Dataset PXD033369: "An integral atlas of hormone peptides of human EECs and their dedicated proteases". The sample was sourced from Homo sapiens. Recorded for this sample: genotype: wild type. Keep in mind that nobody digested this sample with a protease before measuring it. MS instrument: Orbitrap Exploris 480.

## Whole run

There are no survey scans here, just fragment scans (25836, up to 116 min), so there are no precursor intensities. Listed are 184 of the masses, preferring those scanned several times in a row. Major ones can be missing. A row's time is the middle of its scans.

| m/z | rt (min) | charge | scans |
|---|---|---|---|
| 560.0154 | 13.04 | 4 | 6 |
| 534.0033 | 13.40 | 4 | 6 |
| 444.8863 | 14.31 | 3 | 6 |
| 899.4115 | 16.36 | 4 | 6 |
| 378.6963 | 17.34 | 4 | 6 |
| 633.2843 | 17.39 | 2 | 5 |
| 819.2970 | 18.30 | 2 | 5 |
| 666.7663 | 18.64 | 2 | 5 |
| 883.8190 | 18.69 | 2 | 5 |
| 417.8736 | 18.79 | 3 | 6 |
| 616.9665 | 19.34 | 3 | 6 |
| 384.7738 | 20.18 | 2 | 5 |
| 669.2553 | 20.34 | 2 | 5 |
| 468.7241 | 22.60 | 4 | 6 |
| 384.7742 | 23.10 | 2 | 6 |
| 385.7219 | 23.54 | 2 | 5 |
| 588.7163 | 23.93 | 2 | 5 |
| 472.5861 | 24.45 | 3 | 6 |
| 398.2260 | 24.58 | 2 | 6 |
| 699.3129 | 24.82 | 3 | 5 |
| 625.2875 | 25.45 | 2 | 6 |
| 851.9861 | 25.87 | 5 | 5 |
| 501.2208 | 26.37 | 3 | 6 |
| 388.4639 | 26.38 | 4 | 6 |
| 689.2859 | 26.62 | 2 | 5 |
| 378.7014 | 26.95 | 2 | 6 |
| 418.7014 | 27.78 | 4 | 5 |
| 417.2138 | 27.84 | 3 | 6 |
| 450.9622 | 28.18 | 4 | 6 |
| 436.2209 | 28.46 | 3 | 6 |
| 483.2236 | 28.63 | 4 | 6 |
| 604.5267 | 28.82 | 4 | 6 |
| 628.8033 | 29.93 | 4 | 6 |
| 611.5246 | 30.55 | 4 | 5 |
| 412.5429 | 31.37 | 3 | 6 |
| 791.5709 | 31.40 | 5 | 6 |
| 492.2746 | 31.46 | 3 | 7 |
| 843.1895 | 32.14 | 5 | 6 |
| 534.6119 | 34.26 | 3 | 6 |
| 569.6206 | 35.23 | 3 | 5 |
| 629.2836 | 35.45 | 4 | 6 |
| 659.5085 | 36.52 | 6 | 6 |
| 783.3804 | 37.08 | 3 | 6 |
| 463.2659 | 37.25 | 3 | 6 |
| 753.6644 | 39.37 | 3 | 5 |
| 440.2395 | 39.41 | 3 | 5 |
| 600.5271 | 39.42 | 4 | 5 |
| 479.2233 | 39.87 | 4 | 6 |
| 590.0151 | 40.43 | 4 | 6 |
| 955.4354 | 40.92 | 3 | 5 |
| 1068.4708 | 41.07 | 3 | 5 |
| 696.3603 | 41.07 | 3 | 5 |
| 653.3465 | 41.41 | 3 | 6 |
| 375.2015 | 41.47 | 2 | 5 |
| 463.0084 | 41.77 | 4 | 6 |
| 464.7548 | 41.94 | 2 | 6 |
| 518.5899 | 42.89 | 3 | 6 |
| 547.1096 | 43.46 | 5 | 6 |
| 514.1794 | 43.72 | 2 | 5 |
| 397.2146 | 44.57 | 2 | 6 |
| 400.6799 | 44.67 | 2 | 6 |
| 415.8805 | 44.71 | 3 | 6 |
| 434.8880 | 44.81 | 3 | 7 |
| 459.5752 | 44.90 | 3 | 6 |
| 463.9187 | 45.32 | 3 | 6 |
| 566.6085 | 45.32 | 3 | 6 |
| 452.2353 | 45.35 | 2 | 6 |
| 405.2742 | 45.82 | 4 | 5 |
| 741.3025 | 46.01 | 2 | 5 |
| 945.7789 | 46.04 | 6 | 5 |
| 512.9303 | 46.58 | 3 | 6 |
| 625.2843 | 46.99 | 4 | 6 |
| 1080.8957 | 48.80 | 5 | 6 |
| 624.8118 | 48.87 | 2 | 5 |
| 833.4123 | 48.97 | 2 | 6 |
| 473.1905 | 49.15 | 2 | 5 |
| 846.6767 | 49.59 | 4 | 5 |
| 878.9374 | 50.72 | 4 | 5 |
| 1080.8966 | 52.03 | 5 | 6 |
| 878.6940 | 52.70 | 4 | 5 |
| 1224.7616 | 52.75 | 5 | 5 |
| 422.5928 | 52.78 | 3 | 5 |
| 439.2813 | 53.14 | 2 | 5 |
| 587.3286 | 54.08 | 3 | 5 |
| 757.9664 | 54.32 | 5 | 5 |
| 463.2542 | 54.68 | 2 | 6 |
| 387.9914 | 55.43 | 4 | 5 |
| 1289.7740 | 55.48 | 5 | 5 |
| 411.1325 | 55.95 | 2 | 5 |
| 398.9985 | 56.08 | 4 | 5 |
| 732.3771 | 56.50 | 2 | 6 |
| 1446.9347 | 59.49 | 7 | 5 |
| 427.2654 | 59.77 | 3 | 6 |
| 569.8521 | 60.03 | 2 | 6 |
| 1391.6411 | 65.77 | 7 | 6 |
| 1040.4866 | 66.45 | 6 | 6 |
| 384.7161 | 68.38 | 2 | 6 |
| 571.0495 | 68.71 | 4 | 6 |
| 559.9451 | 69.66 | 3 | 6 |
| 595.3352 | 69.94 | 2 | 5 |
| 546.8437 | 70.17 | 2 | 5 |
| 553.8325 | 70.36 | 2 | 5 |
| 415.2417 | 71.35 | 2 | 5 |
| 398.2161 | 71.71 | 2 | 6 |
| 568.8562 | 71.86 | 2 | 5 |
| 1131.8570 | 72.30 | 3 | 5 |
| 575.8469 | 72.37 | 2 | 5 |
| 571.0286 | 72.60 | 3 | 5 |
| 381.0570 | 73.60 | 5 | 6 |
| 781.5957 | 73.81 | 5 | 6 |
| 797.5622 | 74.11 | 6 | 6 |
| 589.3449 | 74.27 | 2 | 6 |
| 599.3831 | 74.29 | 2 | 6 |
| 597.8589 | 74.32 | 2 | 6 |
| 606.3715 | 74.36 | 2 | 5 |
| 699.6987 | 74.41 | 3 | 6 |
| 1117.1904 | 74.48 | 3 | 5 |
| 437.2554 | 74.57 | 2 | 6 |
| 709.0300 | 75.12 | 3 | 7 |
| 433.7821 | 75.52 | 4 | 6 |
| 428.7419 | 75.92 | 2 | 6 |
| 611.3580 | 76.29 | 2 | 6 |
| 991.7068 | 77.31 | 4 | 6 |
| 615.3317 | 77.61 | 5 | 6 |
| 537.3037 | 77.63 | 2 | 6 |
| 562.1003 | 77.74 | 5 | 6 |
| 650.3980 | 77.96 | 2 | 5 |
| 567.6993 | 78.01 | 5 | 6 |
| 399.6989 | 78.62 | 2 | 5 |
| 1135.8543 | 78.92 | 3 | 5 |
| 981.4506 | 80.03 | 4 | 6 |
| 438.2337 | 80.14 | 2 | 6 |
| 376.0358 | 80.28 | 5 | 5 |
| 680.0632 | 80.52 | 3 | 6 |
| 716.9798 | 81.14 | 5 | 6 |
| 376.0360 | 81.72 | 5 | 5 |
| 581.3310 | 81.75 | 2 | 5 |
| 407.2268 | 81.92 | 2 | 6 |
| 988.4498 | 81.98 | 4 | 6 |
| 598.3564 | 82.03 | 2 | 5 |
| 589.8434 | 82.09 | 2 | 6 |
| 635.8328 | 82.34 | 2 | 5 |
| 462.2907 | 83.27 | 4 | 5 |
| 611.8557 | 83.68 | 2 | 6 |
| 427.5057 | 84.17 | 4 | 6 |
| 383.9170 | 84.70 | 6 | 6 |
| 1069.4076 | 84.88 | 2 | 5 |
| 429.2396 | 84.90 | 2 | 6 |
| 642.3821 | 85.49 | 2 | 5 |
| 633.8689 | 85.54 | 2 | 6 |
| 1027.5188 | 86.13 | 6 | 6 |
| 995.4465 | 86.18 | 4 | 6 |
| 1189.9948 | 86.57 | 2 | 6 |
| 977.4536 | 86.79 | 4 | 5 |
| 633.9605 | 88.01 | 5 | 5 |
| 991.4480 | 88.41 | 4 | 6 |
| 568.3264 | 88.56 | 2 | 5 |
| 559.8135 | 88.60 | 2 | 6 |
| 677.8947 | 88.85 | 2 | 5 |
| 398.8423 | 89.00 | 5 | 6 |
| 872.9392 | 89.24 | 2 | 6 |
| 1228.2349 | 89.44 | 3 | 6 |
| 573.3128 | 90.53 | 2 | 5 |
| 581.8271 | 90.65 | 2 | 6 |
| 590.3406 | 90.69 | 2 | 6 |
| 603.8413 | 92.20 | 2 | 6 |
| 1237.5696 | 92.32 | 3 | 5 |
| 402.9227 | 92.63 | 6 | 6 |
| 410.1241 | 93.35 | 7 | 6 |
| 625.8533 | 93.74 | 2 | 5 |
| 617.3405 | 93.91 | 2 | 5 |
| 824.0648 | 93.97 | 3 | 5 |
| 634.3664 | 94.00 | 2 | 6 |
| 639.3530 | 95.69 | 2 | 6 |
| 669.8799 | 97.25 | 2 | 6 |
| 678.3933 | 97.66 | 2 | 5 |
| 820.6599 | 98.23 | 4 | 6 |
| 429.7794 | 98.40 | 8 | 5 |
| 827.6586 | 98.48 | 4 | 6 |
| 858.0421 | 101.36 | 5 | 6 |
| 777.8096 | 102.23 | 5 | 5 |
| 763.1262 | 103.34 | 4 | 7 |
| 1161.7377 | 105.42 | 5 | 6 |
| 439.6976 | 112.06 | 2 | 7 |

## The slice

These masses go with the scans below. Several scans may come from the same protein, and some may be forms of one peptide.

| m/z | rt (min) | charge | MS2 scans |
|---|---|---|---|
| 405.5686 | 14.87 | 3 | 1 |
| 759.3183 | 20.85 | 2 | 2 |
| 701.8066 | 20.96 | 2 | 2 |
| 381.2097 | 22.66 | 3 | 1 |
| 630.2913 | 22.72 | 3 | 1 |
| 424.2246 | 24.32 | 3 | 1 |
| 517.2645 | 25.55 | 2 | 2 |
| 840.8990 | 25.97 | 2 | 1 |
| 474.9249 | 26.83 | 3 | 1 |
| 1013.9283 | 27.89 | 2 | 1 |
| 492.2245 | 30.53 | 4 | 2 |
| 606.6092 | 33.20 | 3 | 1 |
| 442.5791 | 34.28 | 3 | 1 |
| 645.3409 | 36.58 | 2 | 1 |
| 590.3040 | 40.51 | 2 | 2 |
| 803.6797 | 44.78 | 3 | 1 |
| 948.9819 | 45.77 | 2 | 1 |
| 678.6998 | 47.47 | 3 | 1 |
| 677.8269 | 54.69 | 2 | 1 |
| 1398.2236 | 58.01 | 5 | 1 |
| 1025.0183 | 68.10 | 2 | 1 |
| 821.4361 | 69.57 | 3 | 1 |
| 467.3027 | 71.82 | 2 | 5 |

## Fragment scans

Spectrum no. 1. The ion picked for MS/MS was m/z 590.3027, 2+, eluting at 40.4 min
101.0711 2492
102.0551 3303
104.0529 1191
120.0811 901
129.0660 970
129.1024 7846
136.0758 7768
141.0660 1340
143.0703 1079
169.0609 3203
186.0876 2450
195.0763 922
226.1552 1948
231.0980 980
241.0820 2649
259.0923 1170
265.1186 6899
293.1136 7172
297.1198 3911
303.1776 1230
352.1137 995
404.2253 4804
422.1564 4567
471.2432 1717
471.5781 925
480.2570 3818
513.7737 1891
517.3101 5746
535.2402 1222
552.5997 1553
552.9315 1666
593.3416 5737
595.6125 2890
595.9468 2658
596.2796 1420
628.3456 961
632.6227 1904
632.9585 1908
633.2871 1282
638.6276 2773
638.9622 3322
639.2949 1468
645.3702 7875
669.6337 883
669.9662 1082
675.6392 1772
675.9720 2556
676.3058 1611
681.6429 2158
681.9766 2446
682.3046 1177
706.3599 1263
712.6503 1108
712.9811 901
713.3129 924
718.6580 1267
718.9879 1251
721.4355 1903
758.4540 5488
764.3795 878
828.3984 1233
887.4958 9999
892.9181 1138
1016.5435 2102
Top hit: YEELQITAGR [0.99]
Source protein: Keratin, type II cytoskeletal 1 (KRT1, P04264) (or a close relative), a common contaminant
Assignments: imm Q at 101.0711, imm E at 102.0551, imm Y at 136.0758, a2 at 265.1186, b2 at 293.1136, y3 at 303.1776, y4 at 404.2253, b3 at 422.1564, y5 at 517.3101, b4 at 535.2402, y6-NH3 at 628.3456, y6 at 645.3702, y7 at 758.4540, y8 at 887.4958, y9 at 1016.5435

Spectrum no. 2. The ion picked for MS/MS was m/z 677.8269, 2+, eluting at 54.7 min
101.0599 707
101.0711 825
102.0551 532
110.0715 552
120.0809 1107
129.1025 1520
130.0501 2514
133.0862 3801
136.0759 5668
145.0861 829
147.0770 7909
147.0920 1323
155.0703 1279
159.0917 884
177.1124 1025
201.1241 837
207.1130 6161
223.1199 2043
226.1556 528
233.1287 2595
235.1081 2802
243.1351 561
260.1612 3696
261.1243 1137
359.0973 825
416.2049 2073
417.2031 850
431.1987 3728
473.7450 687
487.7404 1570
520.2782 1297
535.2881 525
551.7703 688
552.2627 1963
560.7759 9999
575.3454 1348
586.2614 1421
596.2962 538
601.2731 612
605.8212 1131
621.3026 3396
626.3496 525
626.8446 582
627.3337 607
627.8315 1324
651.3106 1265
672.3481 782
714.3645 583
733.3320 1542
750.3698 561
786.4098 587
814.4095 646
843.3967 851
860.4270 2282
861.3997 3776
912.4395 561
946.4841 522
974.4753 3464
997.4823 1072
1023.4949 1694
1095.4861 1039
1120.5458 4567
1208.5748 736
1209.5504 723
Top hit: YAPYSTHFQLQ [0.99]
Source protein: Retinoic acid-induced protein 3 (GPRC5A, Q8NFJ5)
Assignments: imm Q at 101.0711, imm H at 110.0715, imm F at 120.0809, y1-NH3 at 130.0501, imm Y at 136.0759, y1 at 147.0770, a2 at 207.1130, int(PY-CO) at 233.1287, b2 at 235.1081, y2-NH3 at 243.1351, y2 at 260.1612, int(PY) at 261.1243, y4 at 535.2881, y9-H2O 2+ at 551.7703, y9-NH3 2+ at 552.2627, y9 2+ at 560.7759, int(PYSTH) at 586.2614, y10 2+ at 596.2962, y5 at 672.3481, int(PYSTHF) at 733.3320, y7-NH3 at 843.3967, y7 at 860.4270, y8 at 1023.4949, b9 at 1095.4861, y9 at 1120.5458, b10 at 1208.5748

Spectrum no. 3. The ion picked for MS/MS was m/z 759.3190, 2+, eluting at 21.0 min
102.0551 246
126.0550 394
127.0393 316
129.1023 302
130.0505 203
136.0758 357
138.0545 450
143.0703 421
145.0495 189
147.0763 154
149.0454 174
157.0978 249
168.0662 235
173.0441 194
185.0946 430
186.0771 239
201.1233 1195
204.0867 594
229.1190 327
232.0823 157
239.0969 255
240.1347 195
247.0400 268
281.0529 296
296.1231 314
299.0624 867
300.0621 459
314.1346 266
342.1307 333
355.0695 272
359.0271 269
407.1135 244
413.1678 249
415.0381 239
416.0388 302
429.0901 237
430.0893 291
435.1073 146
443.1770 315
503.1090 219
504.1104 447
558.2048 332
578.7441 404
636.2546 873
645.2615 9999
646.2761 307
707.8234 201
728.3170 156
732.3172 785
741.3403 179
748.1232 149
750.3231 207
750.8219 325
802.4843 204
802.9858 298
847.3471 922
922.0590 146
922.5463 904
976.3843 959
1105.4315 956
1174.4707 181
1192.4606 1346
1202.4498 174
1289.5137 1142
Top hit: DLPSEEDSPREED [0.99]
Source protein: Carbonic anhydrase 9 (CA9, Q16790)
Assignments: imm E at 102.0551, a2 at 201.1233, b2 at 229.1190, int(PSE-H2O) at 296.1231, int(PSE) at 314.1346, int(PSEE) at 443.1770, int(PSEED) at 558.2048, y11-H2O 2+ at 636.2546, y11 2+ at 645.2615, y6 at 732.3172, y7 at 847.3471, y8 at 976.3843, y9 at 1105.4315, y10 at 1192.4606, y11 at 1289.5137

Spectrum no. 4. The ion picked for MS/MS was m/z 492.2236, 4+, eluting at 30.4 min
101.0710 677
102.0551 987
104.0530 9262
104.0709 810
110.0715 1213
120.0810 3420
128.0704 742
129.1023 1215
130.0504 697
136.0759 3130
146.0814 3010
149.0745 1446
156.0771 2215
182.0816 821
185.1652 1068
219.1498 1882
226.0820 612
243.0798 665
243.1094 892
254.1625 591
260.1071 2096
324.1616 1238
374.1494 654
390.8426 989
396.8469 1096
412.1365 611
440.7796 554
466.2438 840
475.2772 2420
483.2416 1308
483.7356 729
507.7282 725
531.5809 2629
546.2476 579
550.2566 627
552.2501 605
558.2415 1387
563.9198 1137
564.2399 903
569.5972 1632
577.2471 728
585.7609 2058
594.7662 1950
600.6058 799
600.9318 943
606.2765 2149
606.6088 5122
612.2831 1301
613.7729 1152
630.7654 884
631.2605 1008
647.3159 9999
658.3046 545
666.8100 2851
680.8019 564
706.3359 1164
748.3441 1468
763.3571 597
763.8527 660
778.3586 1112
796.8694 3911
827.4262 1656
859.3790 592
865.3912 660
Top hit: MQNPYSRHSSMPRPDY [0.99]
Source protein: Mucin-13 (MUC13, Q9H3R2)
Assignments: imm Q at 101.0710, imm M at 104.0530, imm H at 110.0715, imm Y at 136.0759, y1 at 182.0816, b2-NH3 at 243.0798, int(QN) at 243.1094, int(PR) at 254.1625, b2 at 260.1071, y5 2+ at 324.1616, b3 at 374.1494, b10 3+ at 396.8469, int(PRPD) at 466.2438, b8 2+ at 507.7282, y13 3+ at 531.5809, y14 3+ at 569.5972, b10-H2O 2+ at 585.7609, b10 2+ at 594.7662, y15 3+ at 612.2831, y5 at 647.3159, y11 2+ at 666.8100, y12 2+ at 748.3441, y6 at 778.3586, y13 2+ at 796.8694, y7 at 865.3912

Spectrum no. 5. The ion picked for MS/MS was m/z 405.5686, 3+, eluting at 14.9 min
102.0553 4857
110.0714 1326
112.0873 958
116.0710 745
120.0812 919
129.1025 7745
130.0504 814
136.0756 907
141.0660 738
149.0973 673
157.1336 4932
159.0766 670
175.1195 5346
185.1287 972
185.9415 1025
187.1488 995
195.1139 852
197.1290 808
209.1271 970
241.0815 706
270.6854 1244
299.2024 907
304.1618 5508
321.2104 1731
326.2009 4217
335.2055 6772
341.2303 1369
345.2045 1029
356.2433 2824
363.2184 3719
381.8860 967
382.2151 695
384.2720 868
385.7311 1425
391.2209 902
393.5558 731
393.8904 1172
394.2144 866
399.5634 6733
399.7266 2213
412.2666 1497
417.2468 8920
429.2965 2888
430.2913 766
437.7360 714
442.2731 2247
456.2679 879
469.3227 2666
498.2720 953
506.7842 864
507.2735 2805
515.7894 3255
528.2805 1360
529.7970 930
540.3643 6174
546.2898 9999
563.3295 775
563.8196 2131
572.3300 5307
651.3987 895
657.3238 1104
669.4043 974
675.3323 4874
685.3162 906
Top hit: ALRAKEELER [0.99]
Source protein: Ezrin (EZR, P15311)
Assignments: imm E at 102.0553, imm R-NH3 at 112.0873, a2 at 157.1336, y1 at 175.1195, b2 at 185.1287, y3 2+ at 209.1271, b5 2+ at 270.6854, y2 at 304.1618, b6-H2O 2+ at 326.2009, b6 2+ at 335.2055, b3 at 341.2303, int(RAK) at 356.2433, y9 3+ at 381.8860, a4 at 384.2720, parent-H2O 3+ at 399.5634, b7 2+ at 399.7266, b4 at 412.2666, y3 at 417.2468, y7 2+ at 437.7360, b8 2+ at 456.2679, int(LRAK) at 469.3227, y8-H2O 2+ at 506.7842, y8-NH3 2+ at 507.2735, y8 2+ at 515.7894, y4-H2O at 528.2805, b5 at 540.3643, y4 at 546.2898, y9-H2O 2+ at 563.3295, y9-NH3 2+ at 563.8196, y9 2+ at 572.3300, b6-H2O at 651.3987, y5-H2O at 657.3238, b6 at 669.4043, y5 at 675.3323

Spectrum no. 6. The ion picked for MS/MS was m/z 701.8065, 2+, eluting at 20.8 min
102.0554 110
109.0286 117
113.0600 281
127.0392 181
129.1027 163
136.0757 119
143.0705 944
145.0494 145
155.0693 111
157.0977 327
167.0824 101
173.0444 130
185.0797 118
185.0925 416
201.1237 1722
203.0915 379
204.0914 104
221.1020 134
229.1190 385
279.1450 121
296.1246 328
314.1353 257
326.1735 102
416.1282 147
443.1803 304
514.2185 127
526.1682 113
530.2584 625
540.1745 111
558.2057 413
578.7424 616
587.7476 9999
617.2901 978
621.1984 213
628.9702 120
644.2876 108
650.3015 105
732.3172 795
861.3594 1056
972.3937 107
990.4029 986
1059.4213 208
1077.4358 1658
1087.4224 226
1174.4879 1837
Against scan 3, this peptide measures about 115.02 Da lighter. Shared peaks include that scan's b2. Moved by the same mass: that scan's y6 to 617.2901 (y5 here), y7 to 732.3172 (y6 here), y8 to 861.3594 (y7 here), y9 to 990.4029 (y8 here), y10 to 1077.4358 (y9 here).
Top hit: DLPSEEDSPREE [0.99]
Source protein: Carbonic anhydrase 9 (CA9, Q16790)
Assignments: imm E at 102.0554, int(PS-CO) at 157.0977, int(PS-H2O) at 167.0824, int(PS) at 185.0925, a2 at 201.1237, b2 at 229.1190, int(PSE-H2O) at 296.1246, int(PSE) at 314.1353, b3 at 326.1735, int(PSEE) at 443.1803, y4 at 530.2584, int(PSEED) at 558.2057, y10-H2O 2+ at 578.7424, y10 2+ at 587.7476, y5 at 617.2901, y11 2+ at 644.2876, y6 at 732.3172, y7 at 861.3594, y8-H2O at 972.3937, y8 at 990.4029, y9-H2O at 1059.4213, y9 at 1077.4358, y10 at 1174.4879

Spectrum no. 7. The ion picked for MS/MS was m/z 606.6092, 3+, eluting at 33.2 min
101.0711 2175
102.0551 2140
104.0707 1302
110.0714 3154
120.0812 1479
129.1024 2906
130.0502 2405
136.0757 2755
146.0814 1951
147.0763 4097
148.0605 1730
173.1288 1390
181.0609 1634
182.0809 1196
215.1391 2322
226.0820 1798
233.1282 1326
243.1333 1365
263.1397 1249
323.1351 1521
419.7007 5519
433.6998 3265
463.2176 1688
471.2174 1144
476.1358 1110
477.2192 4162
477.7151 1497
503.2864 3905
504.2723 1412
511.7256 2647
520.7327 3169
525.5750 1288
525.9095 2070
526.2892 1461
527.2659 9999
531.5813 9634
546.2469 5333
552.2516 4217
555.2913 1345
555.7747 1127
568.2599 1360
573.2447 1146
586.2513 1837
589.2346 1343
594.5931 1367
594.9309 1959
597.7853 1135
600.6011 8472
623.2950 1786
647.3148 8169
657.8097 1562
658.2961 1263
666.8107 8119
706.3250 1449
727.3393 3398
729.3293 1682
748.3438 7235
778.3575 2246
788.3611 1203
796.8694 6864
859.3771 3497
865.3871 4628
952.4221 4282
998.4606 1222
Relative to scan 4, the neutral mass is about 148.06 Da lighter. Shared peaks include that scan's y1, y5, y6, y7, y11 2+, y12 2+, y13 2+ and y13 3+. Shifted by that mass, divided by the ion's charge: that scan's b8 2+ to 433.6998 (b7 2+ here), b10 2+ to 520.7327 (b9 2+ here).
Top hit: [-17.0265]-QNPYSRHSSMPRPDY [0.99]
Source protein: Mucin-13 (MUC13, Q9H3R2)
Assignments: imm Q at 101.0711, imm H at 110.0714, imm Y at 136.0757, y1 at 182.0809, b2 at 226.0820, b3 at 323.1351, b7 2+ at 433.6998, b8 2+ at 477.2192, b9-H2O 2+ at 511.7256, b9 2+ at 520.7327, y13 3+ at 531.5813, b10 2+ at 586.2513, parent-H2O 3+ at 600.6011, y10 2+ at 623.2950, y5 at 647.3148, y11-H2O 2+ at 657.8097, y11-NH3 2+ at 658.2961, y11 2+ at 666.8107, b6 at 729.3293, y12 2+ at 748.3438, y6 at 778.3575, y13-NH3 2+ at 788.3611, y13 2+ at 796.8694, y7 at 865.3871, y8 at 952.4221

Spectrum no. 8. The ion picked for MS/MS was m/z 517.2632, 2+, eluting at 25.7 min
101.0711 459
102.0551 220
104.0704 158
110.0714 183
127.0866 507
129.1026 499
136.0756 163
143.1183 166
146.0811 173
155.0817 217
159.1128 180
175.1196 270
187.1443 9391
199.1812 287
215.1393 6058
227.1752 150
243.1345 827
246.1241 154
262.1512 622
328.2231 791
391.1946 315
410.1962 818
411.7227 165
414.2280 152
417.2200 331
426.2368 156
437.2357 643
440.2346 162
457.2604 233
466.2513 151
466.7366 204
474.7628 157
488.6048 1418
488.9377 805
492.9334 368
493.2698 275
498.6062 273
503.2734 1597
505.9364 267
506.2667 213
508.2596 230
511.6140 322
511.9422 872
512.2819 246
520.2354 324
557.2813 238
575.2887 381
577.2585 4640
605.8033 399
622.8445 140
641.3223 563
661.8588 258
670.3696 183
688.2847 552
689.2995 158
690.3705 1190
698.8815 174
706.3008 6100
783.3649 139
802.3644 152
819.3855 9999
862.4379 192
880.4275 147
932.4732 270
Top hit: TLLEGEESR [0.99]
Source protein: Keratin, type II cytoskeletal 1 (KRT1, P04264) (or a close relative), a common contaminant
Assignments: imm E at 102.0551, y1 at 175.1196, a2 at 187.1443, int(LL-CO) at 199.1812, b2 at 215.1393, int(LL) at 227.1752, int(LE) at 243.1345, y2 at 262.1512, b3 at 328.2231, y3 at 391.1946, y7 2+ at 410.1962, y8 2+ at 466.7366, parent-H2O 2+ at 508.2596, y4 at 520.2354, y5 at 577.2585, y6-H2O at 688.2847, y6 at 706.3008, y7-NH3 at 802.3644, y7 at 819.3855, y8 at 932.4732

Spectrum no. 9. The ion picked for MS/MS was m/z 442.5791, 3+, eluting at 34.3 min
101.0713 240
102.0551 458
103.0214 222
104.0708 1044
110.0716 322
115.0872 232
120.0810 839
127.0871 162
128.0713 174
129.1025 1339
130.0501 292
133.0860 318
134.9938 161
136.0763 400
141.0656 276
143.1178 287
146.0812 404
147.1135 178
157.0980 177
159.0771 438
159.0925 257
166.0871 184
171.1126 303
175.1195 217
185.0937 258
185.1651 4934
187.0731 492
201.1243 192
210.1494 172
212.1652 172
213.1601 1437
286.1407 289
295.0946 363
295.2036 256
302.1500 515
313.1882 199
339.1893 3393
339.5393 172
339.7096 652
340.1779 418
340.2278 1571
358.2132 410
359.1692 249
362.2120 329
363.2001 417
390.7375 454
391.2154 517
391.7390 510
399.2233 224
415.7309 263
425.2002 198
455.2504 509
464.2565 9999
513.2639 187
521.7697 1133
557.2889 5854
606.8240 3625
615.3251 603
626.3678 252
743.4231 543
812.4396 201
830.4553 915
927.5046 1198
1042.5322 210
Top hit: LVADPSKKQGPW [0.99]
Source protein: Gastrin (GAST, P01350)
Assignments: imm Q at 101.0713, int(VA-CO) at 143.1178, int(PS-CO) at 157.0980, int(AD-CO) at 159.0771, imm W at 159.0925, int(VA) at 171.1126, int(PS) at 185.0937, a2 at 185.1651, int(AD) at 187.0731, b2 at 213.1601, int(VAD) at 286.1407, y2 at 302.1500, int(PSK) at 313.1882, y3 at 359.1692, b4 at 399.2233, y7 2+ at 415.7309, y8-H2O 2+ at 455.2504, y8 2+ at 464.2565, y9 2+ at 521.7697, y10 2+ at 557.2889, y11 2+ at 606.8240, y5 at 615.3251, y6 at 743.4231, y7-H2O at 812.4396, y7 at 830.4553, y8 at 927.5046, y9 at 1042.5322

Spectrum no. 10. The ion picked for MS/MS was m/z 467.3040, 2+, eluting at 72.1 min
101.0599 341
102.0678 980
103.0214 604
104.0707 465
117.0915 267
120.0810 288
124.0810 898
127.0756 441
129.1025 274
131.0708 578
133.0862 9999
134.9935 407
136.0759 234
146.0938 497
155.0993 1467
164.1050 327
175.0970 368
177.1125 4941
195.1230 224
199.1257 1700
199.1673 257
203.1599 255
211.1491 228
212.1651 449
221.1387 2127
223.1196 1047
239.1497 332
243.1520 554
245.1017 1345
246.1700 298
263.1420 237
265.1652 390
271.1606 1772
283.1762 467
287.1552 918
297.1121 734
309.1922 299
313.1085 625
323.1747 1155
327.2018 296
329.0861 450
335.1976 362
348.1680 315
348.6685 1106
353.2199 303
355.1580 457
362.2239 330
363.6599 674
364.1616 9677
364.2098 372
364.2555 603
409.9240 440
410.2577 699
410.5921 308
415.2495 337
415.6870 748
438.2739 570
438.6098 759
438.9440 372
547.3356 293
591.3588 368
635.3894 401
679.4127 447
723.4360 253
Top hit: no confident match

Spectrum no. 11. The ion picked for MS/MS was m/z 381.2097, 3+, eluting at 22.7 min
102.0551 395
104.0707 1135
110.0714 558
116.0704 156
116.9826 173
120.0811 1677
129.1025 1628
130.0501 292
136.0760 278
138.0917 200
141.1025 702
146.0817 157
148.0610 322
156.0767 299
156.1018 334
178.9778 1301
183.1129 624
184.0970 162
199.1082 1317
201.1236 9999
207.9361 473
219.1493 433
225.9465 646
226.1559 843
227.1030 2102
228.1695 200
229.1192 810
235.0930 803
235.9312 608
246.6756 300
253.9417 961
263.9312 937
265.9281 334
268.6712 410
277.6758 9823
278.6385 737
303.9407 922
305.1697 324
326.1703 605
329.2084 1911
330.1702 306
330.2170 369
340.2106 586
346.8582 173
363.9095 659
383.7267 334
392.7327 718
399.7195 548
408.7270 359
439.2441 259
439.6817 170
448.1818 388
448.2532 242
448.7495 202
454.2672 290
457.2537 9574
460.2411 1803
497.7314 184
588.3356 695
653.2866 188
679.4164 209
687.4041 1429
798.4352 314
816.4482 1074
Top hit: DLPEVKPKSE [0.98]
Source protein: Carbonic anhydrase 9 (CA9, Q16790)
Assignments: imm E at 102.0551, y1-H2O at 130.0501, y1 at 148.0610, int(PE-CO) at 199.1082, a2 at 201.1236, int(KP) at 226.1559, int(PE) at 227.1030, int(VK) at 228.1695, b2 at 229.1192, y2 at 235.0930, y8 3+ at 305.1697, b3 at 326.1703, y7-H2O 2+ at 399.7195, y7 2+ at 408.7270, y8-H2O 2+ at 448.2532, b8 2+ at 454.2672, y8 2+ at 457.2537, y4 at 460.2411, y5 at 588.3356, int(PEVKPK) at 679.4164, y6 at 687.4041, y7-H2O at 798.4352, y7 at 816.4482

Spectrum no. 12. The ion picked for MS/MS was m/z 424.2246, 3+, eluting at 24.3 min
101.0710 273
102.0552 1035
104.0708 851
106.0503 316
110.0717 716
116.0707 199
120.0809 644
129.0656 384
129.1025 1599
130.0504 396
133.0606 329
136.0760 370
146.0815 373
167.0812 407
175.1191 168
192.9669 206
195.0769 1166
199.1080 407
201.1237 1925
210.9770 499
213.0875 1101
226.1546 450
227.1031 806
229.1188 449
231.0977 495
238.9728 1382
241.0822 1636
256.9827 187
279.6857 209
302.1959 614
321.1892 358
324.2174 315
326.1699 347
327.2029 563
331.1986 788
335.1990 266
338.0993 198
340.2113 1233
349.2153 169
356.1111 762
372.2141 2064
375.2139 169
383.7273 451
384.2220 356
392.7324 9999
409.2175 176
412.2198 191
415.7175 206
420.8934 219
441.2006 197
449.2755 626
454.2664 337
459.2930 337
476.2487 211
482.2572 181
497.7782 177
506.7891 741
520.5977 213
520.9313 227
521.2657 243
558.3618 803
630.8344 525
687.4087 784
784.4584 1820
Top hit: EEDLPEVKPKS [0.99]
Source protein: Carbonic anhydrase 9 (CA9, Q16790)
Assignments: a1 at 102.0552, y1 at 106.0503, int(PE-CO) at 199.1080, int(DL-CO) at 201.1237, int(KP) at 226.1546, int(PE) at 227.1031, int(DL) at 229.1188, a2 at 231.0977, b2-H2O at 241.0822, y5 2+ at 279.6857, int(DLP) at 326.1699, y3 at 331.1986, y6-H2O 2+ at 335.1990, b3-H2O at 356.1111, y7-H2O 2+ at 383.7273, y7-NH3 2+ at 384.2220, y7 2+ at 392.7324, y8 2+ at 449.2755, int(PEVK) at 454.2664, y4 at 459.2930, y9-H2O 2+ at 497.7782, y9 2+ at 506.7891, y5 at 558.3618, y6 at 687.4087, y7 at 784.4584

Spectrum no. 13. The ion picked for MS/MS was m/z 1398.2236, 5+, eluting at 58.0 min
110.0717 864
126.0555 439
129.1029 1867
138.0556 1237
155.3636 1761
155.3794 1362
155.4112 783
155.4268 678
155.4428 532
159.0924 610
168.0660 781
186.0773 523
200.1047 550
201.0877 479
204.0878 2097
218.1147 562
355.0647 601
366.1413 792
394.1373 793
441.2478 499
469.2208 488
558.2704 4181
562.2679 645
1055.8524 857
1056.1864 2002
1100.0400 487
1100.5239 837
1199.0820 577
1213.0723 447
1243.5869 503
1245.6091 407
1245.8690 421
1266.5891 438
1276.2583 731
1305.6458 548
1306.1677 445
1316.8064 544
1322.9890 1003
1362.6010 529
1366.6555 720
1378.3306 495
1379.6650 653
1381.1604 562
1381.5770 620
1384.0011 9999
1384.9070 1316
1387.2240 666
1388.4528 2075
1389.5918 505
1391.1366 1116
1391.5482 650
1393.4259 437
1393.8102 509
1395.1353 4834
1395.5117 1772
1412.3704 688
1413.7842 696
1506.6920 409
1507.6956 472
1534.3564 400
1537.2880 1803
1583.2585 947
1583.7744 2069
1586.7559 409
Top hit: no peptide assigned

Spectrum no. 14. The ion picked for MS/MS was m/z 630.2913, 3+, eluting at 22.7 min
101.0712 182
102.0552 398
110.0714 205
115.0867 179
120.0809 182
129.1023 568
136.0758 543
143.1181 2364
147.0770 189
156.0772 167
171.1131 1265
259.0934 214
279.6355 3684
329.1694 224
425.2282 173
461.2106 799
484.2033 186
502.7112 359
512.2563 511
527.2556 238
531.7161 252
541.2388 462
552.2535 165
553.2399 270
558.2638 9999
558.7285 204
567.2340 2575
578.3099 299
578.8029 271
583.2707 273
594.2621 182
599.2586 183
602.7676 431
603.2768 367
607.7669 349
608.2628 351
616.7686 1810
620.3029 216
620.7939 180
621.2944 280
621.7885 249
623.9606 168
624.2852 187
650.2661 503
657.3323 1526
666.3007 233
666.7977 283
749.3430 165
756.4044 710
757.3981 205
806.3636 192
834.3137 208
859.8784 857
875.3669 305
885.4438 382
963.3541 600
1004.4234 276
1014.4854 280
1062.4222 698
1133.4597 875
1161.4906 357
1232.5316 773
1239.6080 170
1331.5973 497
Top hit: TGQDRVVALVDM[+15.9949]DC[+57.0215]FF [0.90]
Source protein: DNA polymerase eta (POLH, Q9Y253)
Assignments: imm Q at 101.0712, imm F at 120.0809, int(VA-CO) at 143.1181, int(VA) at 171.1131, b5 2+ at 279.6355, b6 2+ at 329.1694, b5-NH3 at 541.2388, b5 at 558.2638, parent-H2O 3+ at 624.2852, b6 at 657.3323, b7 at 756.4044, y8 at 1062.4222, y9 at 1133.4597, y10 at 1232.5316, y11 at 1331.5973

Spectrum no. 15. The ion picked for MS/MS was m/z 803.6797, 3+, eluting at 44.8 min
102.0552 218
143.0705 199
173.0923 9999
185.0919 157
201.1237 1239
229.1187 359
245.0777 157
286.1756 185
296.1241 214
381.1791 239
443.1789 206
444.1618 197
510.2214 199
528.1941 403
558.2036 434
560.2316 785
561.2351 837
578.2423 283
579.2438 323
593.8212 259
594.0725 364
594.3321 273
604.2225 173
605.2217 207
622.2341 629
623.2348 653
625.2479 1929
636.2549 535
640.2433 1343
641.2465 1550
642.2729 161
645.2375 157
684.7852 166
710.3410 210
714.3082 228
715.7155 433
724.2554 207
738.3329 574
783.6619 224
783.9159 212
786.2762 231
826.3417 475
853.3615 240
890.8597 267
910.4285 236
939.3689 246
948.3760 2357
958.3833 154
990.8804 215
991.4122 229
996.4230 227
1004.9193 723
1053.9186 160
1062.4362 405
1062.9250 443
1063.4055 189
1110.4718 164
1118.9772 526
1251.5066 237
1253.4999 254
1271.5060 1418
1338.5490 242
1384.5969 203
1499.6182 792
Top hit: DLPSEEDSPREEDPPGEEDLPG [0.90]
Source protein: Carbonic anhydrase 9 (CA9, Q16790)
Assignments: imm E at 102.0552, y2 at 173.0923, a2 at 201.1237, b2 at 229.1187, y3 at 286.1756, int(PPGE) at 381.1791, int(PSEE) at 443.1789, int(PPGEE) at 510.2214, int(PGEED) at 528.1941, int(PSEED) at 558.2036, int(PPGEED) at 625.2479, int(PSEEDS) at 645.2375, y9 at 910.4285, b18 2+ at 1004.9193, b19-NH3 2+ at 1053.9186, b19 2+ at 1062.4362, b20-NH3 2+ at 1110.4718, b20 2+ at 1118.9772, b12 at 1384.5969, b13 at 1499.6182

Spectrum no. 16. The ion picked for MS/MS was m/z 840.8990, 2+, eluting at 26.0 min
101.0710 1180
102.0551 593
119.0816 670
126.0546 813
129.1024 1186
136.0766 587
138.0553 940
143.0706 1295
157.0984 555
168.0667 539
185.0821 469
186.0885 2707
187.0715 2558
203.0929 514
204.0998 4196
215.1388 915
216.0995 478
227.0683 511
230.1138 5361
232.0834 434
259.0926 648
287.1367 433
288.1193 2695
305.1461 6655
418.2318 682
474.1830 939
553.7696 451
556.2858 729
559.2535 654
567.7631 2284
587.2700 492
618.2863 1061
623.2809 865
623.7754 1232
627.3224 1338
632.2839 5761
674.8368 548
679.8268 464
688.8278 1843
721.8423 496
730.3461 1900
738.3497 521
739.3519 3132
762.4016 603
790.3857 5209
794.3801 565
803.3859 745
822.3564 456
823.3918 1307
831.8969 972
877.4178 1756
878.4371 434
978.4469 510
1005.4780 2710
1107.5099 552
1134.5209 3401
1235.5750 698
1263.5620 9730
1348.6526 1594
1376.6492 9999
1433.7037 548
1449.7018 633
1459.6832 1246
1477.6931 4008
Top hit: GVENRAYSQEEITQG [0.99]
Source protein: Retinoic acid-induced protein 3 (GPRC5A, Q8NFJ5)
Assignments: imm Q at 101.0710, imm E at 102.0551, a2 at 129.1024, imm Y at 136.0766, b2 at 157.0984, y2-H2O at 186.0885, y2-NH3 at 187.0715, y2 at 204.0998, int(IT) at 215.1388, int(SQ) at 216.0995, int(TQ) at 230.1138, int(EE) at 259.0926, y3-H2O at 287.1367, y3-NH3 at 288.1193, y3 at 305.1461, y4 at 418.2318, int(SQEE) at 474.1830, b5 at 556.2858, b10-NH3 2+ at 559.2535, b10 2+ at 567.7631, b11-H2O 2+ at 623.2809, b11-NH3 2+ at 623.7754, b6 at 627.3224, b11 2+ at 632.2839, b12-H2O 2+ at 679.8268, b12 2+ at 688.8278, b13-H2O 2+ at 730.3461, b13 2+ at 739.3519, b7 at 790.3857, b14-H2O 2+ at 794.3801, b14 2+ at 803.3859, parent-H2O 2+ at 831.8969, b8 at 877.4178, b9 at 1005.4780, b10 at 1134.5209, a11 at 1235.5750, b11 at 1263.5620, a12 at 1348.6526, b12 at 1376.6492, a13 at 1449.7018, b13-H2O at 1459.6832, b13 at 1477.6931

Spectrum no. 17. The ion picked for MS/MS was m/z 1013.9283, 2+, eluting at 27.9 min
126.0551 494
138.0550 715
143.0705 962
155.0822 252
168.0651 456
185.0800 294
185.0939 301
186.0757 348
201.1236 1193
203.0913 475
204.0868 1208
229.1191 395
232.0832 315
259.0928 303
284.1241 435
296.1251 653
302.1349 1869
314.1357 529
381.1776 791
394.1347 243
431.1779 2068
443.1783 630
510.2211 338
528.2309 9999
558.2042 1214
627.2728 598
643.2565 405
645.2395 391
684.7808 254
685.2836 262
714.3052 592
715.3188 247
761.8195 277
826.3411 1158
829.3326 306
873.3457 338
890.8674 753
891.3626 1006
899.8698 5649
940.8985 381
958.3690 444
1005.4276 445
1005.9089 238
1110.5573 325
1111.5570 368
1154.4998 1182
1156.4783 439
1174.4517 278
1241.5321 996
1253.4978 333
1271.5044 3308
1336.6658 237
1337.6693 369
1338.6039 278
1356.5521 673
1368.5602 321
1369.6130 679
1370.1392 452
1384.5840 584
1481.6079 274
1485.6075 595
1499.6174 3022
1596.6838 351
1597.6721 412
Compared with scan 15, the neutral mass is about 382.18 Da lighter. The peaks in common include scan 15's b2, b12 and b13.
Top hit: DLPSEEDSPREEDPPGEE [0.90]
Source protein: Carbonic anhydrase 9 (CA9, Q16790)
Assignments: int(PG) at 155.0822, int(PS) at 185.0939, a2 at 201.1236, b2 at 229.1191, y2-H2O at 259.0928, int(PGE) at 284.1241, int(PSE-H2O) at 296.1251, int(PSE) at 314.1357, int(PPGE) at 381.1776, y4 at 431.1779, int(PSEE) at 443.1783, y5-H2O at 510.2211, y5 at 528.2309, int(PSEED) at 558.2042, int(PREED) at 627.2728, y6 at 643.2565, int(PSEEDS) at 645.2395, b8 at 873.3457, y16-H2O 2+ at 890.8674, y16-NH3 2+ at 891.3626, y16 2+ at 899.8698, y10 at 1154.4998, y11 at 1241.5321, y12 at 1356.5521, b12 at 1384.5840, b13-H2O at 1481.6079, y13 at 1485.6075, b13 at 1499.6174, b14 at 1596.6838

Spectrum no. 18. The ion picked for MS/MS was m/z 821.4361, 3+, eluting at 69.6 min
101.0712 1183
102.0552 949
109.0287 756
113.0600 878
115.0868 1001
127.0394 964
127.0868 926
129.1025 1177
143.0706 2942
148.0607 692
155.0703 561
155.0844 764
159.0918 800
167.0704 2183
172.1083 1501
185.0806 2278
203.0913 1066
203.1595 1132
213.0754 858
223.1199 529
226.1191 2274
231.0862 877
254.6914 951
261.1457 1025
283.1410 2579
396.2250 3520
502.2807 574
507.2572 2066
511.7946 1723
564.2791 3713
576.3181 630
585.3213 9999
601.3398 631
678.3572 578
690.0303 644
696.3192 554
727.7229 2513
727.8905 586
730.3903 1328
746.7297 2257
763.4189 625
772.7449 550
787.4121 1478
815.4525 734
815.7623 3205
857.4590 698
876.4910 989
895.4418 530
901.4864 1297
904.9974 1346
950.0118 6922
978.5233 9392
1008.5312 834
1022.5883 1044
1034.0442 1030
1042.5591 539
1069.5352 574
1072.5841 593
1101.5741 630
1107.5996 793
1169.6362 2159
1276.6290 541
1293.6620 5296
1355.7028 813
Top hit: [-17.0265]-QLGPQGPPHLVADPSKKQGPWLE [0.99]
Source protein: Gastrin (GAST, P01350)
Assignments: imm Q at 101.0712, imm E at 102.0552, y1 at 148.0607, imm W at 159.0918, int(PQ) at 226.1191, y2 at 261.1457, int(GPQ) at 283.1410, int(LGPQ) at 396.2250, b5 at 507.2572, b6 at 564.2791, y10-H2O 2+ at 576.3181, y10 2+ at 585.3213, y12 2+ at 678.3572, y20 3+ at 727.7229, y13 2+ at 727.8905, y21 3+ at 746.7297, parent-NH3 3+ at 815.7623, y7 at 857.4590, b9 at 895.4418, y16 2+ at 901.4864, y17 2+ at 950.0118, y18 2+ at 978.5233, b10 at 1008.5312, y19-NH3 2+ at 1034.0442, y19 2+ at 1042.5591, y9 at 1072.5841, b21 2+ at 1101.5741, b11 at 1107.5996, y10 at 1169.6362, b13-NH3 at 1276.6290, b13 at 1293.6620, y12 at 1355.7028

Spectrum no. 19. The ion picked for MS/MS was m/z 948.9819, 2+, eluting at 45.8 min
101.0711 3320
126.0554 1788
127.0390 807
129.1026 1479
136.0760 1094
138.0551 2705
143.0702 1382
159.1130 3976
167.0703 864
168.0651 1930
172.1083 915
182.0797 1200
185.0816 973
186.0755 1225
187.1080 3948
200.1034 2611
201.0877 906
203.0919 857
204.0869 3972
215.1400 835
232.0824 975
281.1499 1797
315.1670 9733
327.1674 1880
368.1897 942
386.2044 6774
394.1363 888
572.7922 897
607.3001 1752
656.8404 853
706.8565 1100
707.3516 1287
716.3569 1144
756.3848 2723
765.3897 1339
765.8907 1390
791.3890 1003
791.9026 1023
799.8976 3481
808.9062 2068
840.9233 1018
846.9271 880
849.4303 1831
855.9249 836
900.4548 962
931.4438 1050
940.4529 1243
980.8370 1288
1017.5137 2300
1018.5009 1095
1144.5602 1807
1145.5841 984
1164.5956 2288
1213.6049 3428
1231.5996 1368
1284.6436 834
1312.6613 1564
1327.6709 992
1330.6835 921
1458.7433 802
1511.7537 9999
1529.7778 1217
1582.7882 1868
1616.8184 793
Top hit: SVQAPSYGARPVSSAASVY [0.99]
Source protein: Keratin, type I cytoskeletal 18 (KRT18, P05783) (or a close relative)
Assignments: imm Q at 101.0711, imm Y at 136.0760, a2 at 159.1130, int(QA-CO) at 172.1083, y1 at 182.0797, b2 at 187.1080, int(QA) at 200.1034, y2 at 281.1499, b3 at 315.1670, b4-H2O at 368.1897, b4 at 386.2044, y15 2+ at 756.3848, b16 2+ at 765.3897, b16 2+ iso1 at 765.8907, y16 2+ at 791.9026, b17-H2O 2+ at 799.8976, b17 2+ at 808.9062, y17-H2O 2+ at 846.9271, b18-H2O 2+ at 849.4303, y17 2+ at 855.9249, b10 at 1017.5137, y12 at 1164.5956, y13 at 1327.6709, b15 at 1458.7433, y15 at 1511.7537, b16 at 1529.7778, y16 at 1582.7882, b17 at 1616.8184

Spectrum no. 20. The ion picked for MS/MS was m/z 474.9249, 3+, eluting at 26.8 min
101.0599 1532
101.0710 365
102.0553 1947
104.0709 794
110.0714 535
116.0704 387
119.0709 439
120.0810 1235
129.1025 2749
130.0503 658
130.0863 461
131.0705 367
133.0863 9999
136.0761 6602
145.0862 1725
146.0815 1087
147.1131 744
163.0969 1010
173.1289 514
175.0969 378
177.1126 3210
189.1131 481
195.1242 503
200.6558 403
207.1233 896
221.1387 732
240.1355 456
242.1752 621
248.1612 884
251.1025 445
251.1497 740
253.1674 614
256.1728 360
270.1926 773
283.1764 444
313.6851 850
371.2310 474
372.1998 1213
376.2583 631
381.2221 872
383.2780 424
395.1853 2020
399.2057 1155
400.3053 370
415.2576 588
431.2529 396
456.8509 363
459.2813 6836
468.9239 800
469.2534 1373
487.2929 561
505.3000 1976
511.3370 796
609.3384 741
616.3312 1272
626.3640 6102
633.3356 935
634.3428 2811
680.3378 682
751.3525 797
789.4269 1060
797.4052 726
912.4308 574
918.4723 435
Top hit: LRLQDYEEKTK [0.99]
Source protein: Ezrin (EZR, P15311)
Assignments: imm Q at 101.0710, imm E at 102.0553, y2-NH3 2+ at 116.0704, y1-H2O at 129.1025, y1-NH3 at 130.0863, imm Y at 136.0761, y1 at 147.1131, y2 at 248.1612, b2-NH3 at 253.1674, b4 2+ at 256.1728, b2 at 270.1926, b5 2+ at 313.6851, y3 at 376.2583, b3 at 383.2780, y6 2+ at 399.2057, parent-H2O 3+ at 468.9239, parent-NH3 3+ at 469.2534, y4-H2O at 487.2929, y4 at 505.3000, b4 at 511.3370, b5-NH3 at 609.3384, y5-H2O at 616.3312, b5 at 626.3640, y5 at 634.3428, b6 at 789.4269, y6 at 797.4052, y7 at 912.4308, b7 at 918.4723

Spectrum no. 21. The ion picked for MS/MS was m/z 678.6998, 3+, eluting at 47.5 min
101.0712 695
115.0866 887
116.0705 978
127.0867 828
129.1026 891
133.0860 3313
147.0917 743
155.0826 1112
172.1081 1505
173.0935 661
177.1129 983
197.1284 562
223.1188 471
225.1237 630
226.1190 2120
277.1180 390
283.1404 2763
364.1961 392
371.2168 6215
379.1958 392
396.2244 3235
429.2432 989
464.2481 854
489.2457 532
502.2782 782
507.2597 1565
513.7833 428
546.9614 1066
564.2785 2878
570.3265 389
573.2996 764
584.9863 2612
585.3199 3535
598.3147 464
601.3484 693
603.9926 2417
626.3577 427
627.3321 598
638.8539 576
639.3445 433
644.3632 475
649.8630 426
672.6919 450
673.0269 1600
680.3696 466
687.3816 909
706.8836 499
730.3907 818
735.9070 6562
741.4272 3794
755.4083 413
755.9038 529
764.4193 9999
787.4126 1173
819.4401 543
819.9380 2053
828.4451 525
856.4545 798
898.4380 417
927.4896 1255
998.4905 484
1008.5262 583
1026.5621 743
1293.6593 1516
Relative to scan 18, this peptide measures about 428.21 Da lighter. Shared peaks include that scan's b5, b6, b10 and b13. Shifted by that mass, divided by the ion's charge: that scan's y7 to 429.2432 (y4 here), y10 to 741.4272 (y7 here), y10 2+ to 371.2168 (y7 2+ here), y12 to 927.4896 (y9 here), y12 2+ to 464.2481 (y9 2+ here).
Top hit: [-17.0265]-QLGPQGPPHLVADPSKKQGP [0.99]
Source protein: Gastrin (GAST, P01350)
Assignments: imm Q at 101.0712, y1 at 116.0705, y2-H2O at 155.0826, y2 at 173.0935, a2 at 197.1284, b2 at 225.1237, int(PQ) at 226.1190, y3-H2O at 283.1404, y7 2+ at 371.2168, b4 at 379.1958, int(LGPQ) at 396.2244, y4 at 429.2432, y9 2+ at 464.2481, b5-H2O at 489.2457, b5 at 507.2597, y10 2+ at 513.7833, b6 at 564.2785, y11 2+ at 570.3265, y17 3+ at 584.9863, y17 3+ iso1 at 585.3199, y18 3+ at 603.9926, y6-H2O at 626.3577, y12 2+ at 638.8539, parent-H2O 3+ at 672.6919, parent-NH3 3+ at 673.0269, y13 2+ at 687.3816, y14 2+ at 735.9070, y7 at 741.4272, y15-H2O 2+ at 755.4083, y15-NH3 2+ at 755.9038, y15 2+ at 764.4193, y16-H2O 2+ at 819.4401, y16-NH3 2+ at 819.9380, y16 2+ at 828.4451, y8 at 856.4545, y9 at 927.4896, b10 at 1008.5262, y10 at 1026.5621, b13 at 1293.6593

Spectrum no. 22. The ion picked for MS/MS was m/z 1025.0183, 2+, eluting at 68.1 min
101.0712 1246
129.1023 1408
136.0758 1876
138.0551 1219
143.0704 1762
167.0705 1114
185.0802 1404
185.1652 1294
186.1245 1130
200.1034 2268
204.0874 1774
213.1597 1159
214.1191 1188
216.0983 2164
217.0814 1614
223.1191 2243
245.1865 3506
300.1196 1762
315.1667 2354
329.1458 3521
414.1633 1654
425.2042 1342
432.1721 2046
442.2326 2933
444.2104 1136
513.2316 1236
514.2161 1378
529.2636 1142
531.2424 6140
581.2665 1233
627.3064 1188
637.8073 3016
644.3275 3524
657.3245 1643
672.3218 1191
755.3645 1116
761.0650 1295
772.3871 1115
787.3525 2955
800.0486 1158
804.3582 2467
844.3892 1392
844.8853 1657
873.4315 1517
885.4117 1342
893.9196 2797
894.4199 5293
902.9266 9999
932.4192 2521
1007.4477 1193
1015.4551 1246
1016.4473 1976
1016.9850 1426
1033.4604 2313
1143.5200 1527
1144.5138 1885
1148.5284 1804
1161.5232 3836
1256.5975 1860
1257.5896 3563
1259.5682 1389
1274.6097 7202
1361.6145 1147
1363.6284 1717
Top hit: QAELSQM[+15.9949]QTQISETNVIL [0.99]
Source protein: Keratin, type II cytoskeletal 1 (KRT1, P04264) (or a close relative), a common contaminant
Assignments: a1 at 101.0712, b2 at 200.1034, y2 at 245.1865, int(TNV) at 315.1667, b3 at 329.1458, b4-NH3 at 425.2042, int(SETN) at 432.1721, b4 at 442.2326, int(ETNV) at 444.2104, b5 at 529.2636, b6 at 657.3245, b7 at 804.3582, b8 at 932.4192, b9-H2O at 1015.4551, b9-NH3 at 1016.4473, b9 at 1033.4604, b10-H2O at 1143.5200, b10-H2O iso1 at 1144.5138, b10 at 1161.5232, b11-H2O at 1256.5975, b11-NH3 at 1257.5896, b11 at 1274.6097

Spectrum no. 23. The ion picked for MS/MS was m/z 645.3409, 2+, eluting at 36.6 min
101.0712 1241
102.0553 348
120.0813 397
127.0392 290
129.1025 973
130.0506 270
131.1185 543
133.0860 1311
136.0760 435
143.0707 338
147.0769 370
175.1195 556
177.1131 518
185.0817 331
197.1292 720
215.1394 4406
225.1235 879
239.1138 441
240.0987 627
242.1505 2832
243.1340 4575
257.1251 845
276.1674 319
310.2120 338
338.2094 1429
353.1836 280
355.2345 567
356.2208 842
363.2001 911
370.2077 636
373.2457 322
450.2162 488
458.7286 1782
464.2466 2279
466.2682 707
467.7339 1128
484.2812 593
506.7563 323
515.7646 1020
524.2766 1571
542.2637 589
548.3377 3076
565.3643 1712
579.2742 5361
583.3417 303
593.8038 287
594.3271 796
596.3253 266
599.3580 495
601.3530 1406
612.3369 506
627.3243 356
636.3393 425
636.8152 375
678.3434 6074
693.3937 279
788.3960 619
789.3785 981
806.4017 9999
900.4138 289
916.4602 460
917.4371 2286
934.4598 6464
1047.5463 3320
Top hit: ELLQQVDTSTR [0.99]
Source protein: Keratin, type II cytoskeletal 1 (KRT1, P04264) (or a close relative), a common contaminant
Assignments: imm Q at 101.0712, a1 at 102.0553, y1 at 175.1195, a2 at 215.1394, b2-H2O at 225.1235, int(LQ) at 242.1505, b2 at 243.1340, int(QQ) at 257.1251, y2 at 276.1674, b3-H2O at 338.2094, int(LLQ) at 355.2345, b3 at 356.2208, y3 at 363.2001, int(LQQ) at 370.2077, y8-H2O 2+ at 458.7286, y4 at 464.2466, b4-H2O at 466.2682, y8 2+ at 467.7339, b4 at 484.2812, y9-NH3 2+ at 515.7646, y9 2+ at 524.2766, y5 at 579.2742, b5-H2O at 594.3271, b5 at 612.3369, parent-H2O 2+ at 636.3393, y6 at 678.3434, b6-H2O at 693.3937, y7-H2O at 788.3960, y7-NH3 at 789.3785, y7 at 806.4017, y8-NH3 at 917.4371, y8 at 934.4598, y9 at 1047.5463

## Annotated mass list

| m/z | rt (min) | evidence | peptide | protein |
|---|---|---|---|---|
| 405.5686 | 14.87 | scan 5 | ALRAKEELER | EZR |
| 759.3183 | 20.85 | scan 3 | DLPSEEDSPREED | CA9 |
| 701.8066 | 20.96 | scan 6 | DLPSEEDSPREE | CA9 |
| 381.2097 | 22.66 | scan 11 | DLPEVKPKSE | CA9 |
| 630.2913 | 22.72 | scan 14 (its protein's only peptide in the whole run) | TGQDRVVALVDM[+15.9949]DC[+57.0215]FF | POLH (rests on one peptide) |
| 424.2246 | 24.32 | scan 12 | EEDLPEVKPKS | CA9 |
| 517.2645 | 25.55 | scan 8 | TLLEGEESR | KRT1 (or a close relative), a contaminant |
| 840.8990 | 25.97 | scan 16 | GVENRAYSQEEITQG | GPRC5A |
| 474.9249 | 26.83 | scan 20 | LRLQDYEEKTK | EZR |
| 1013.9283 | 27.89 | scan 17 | DLPSEEDSPREEDPPGEE | CA9 |
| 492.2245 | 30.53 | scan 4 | MQNPYSRHSSMPRPDY | MUC13 |
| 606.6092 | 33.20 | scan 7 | [-17.0265]-QNPYSRHSSMPRPDY | MUC13 |
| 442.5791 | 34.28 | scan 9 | LVADPSKKQGPW | GAST |
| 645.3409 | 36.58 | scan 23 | ELLQQVDTSTR | KRT1 (or a close relative), a contaminant |
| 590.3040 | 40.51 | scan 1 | YEELQITAGR | KRT1 (or a close relative), a contaminant |
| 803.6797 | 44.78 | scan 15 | DLPSEEDSPREEDPPGEEDLPG | CA9 |
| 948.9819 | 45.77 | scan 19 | SVQAPSYGARPVSSAASVY | KRT18 (or a close relative) |
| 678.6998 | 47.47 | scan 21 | [-17.0265]-QLGPQGPPHLVADPSKKQGP | GAST |
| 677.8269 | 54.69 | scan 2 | YAPYSTHFQLQ | GPRC5A |
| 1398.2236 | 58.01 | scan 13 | not assigned | - |
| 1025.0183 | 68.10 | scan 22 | QAELSQM[+15.9949]QTQISETNVIL | KRT1 (or a close relative), a contaminant |
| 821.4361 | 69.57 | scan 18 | [-17.0265]-QLGPQGPPHLVADPSKKQGPWLE | GAST |
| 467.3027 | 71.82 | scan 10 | not assigned | - |

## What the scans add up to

- Scans 1, 8, 22 and 23: 4 peptides of Keratin, type II cytoskeletal 1 (KRT1, P04264), a common contaminant. These scans cover residues 213-223, 320-337, 377-386 and 484-492 of its 644 residues. 1 of the peptides could also come from a close relative.
- Scans 2 and 16: 2 peptides of Retinoic acid-induced protein 3 (GPRC5A, Q8NFJ5). These scans cover residues 294-308 and 317-327 of its 357 residues.
- Scans 3, 6, 11, 12, 15 and 17: 6 peptides of Carbonic anhydrase 9 (CA9, Q16790). These scans cover residues 64-85 and 92-103 of its 459 residues.
- Scans 4 and 7: 2 peptides of Mucin-13 (MUC13, Q9H3R2). These scans cover residues 497-512 of its 512 residues.
- Scans 5 and 20: 2 peptides of Ezrin (EZR, P15311). These scans cover residues 349-359 and 396-405 of its 586 residues.
- Scans 9, 18 and 21: 3 peptides of Gastrin (GAST, P01350). These scans cover residues 59-81 of its 101 residues.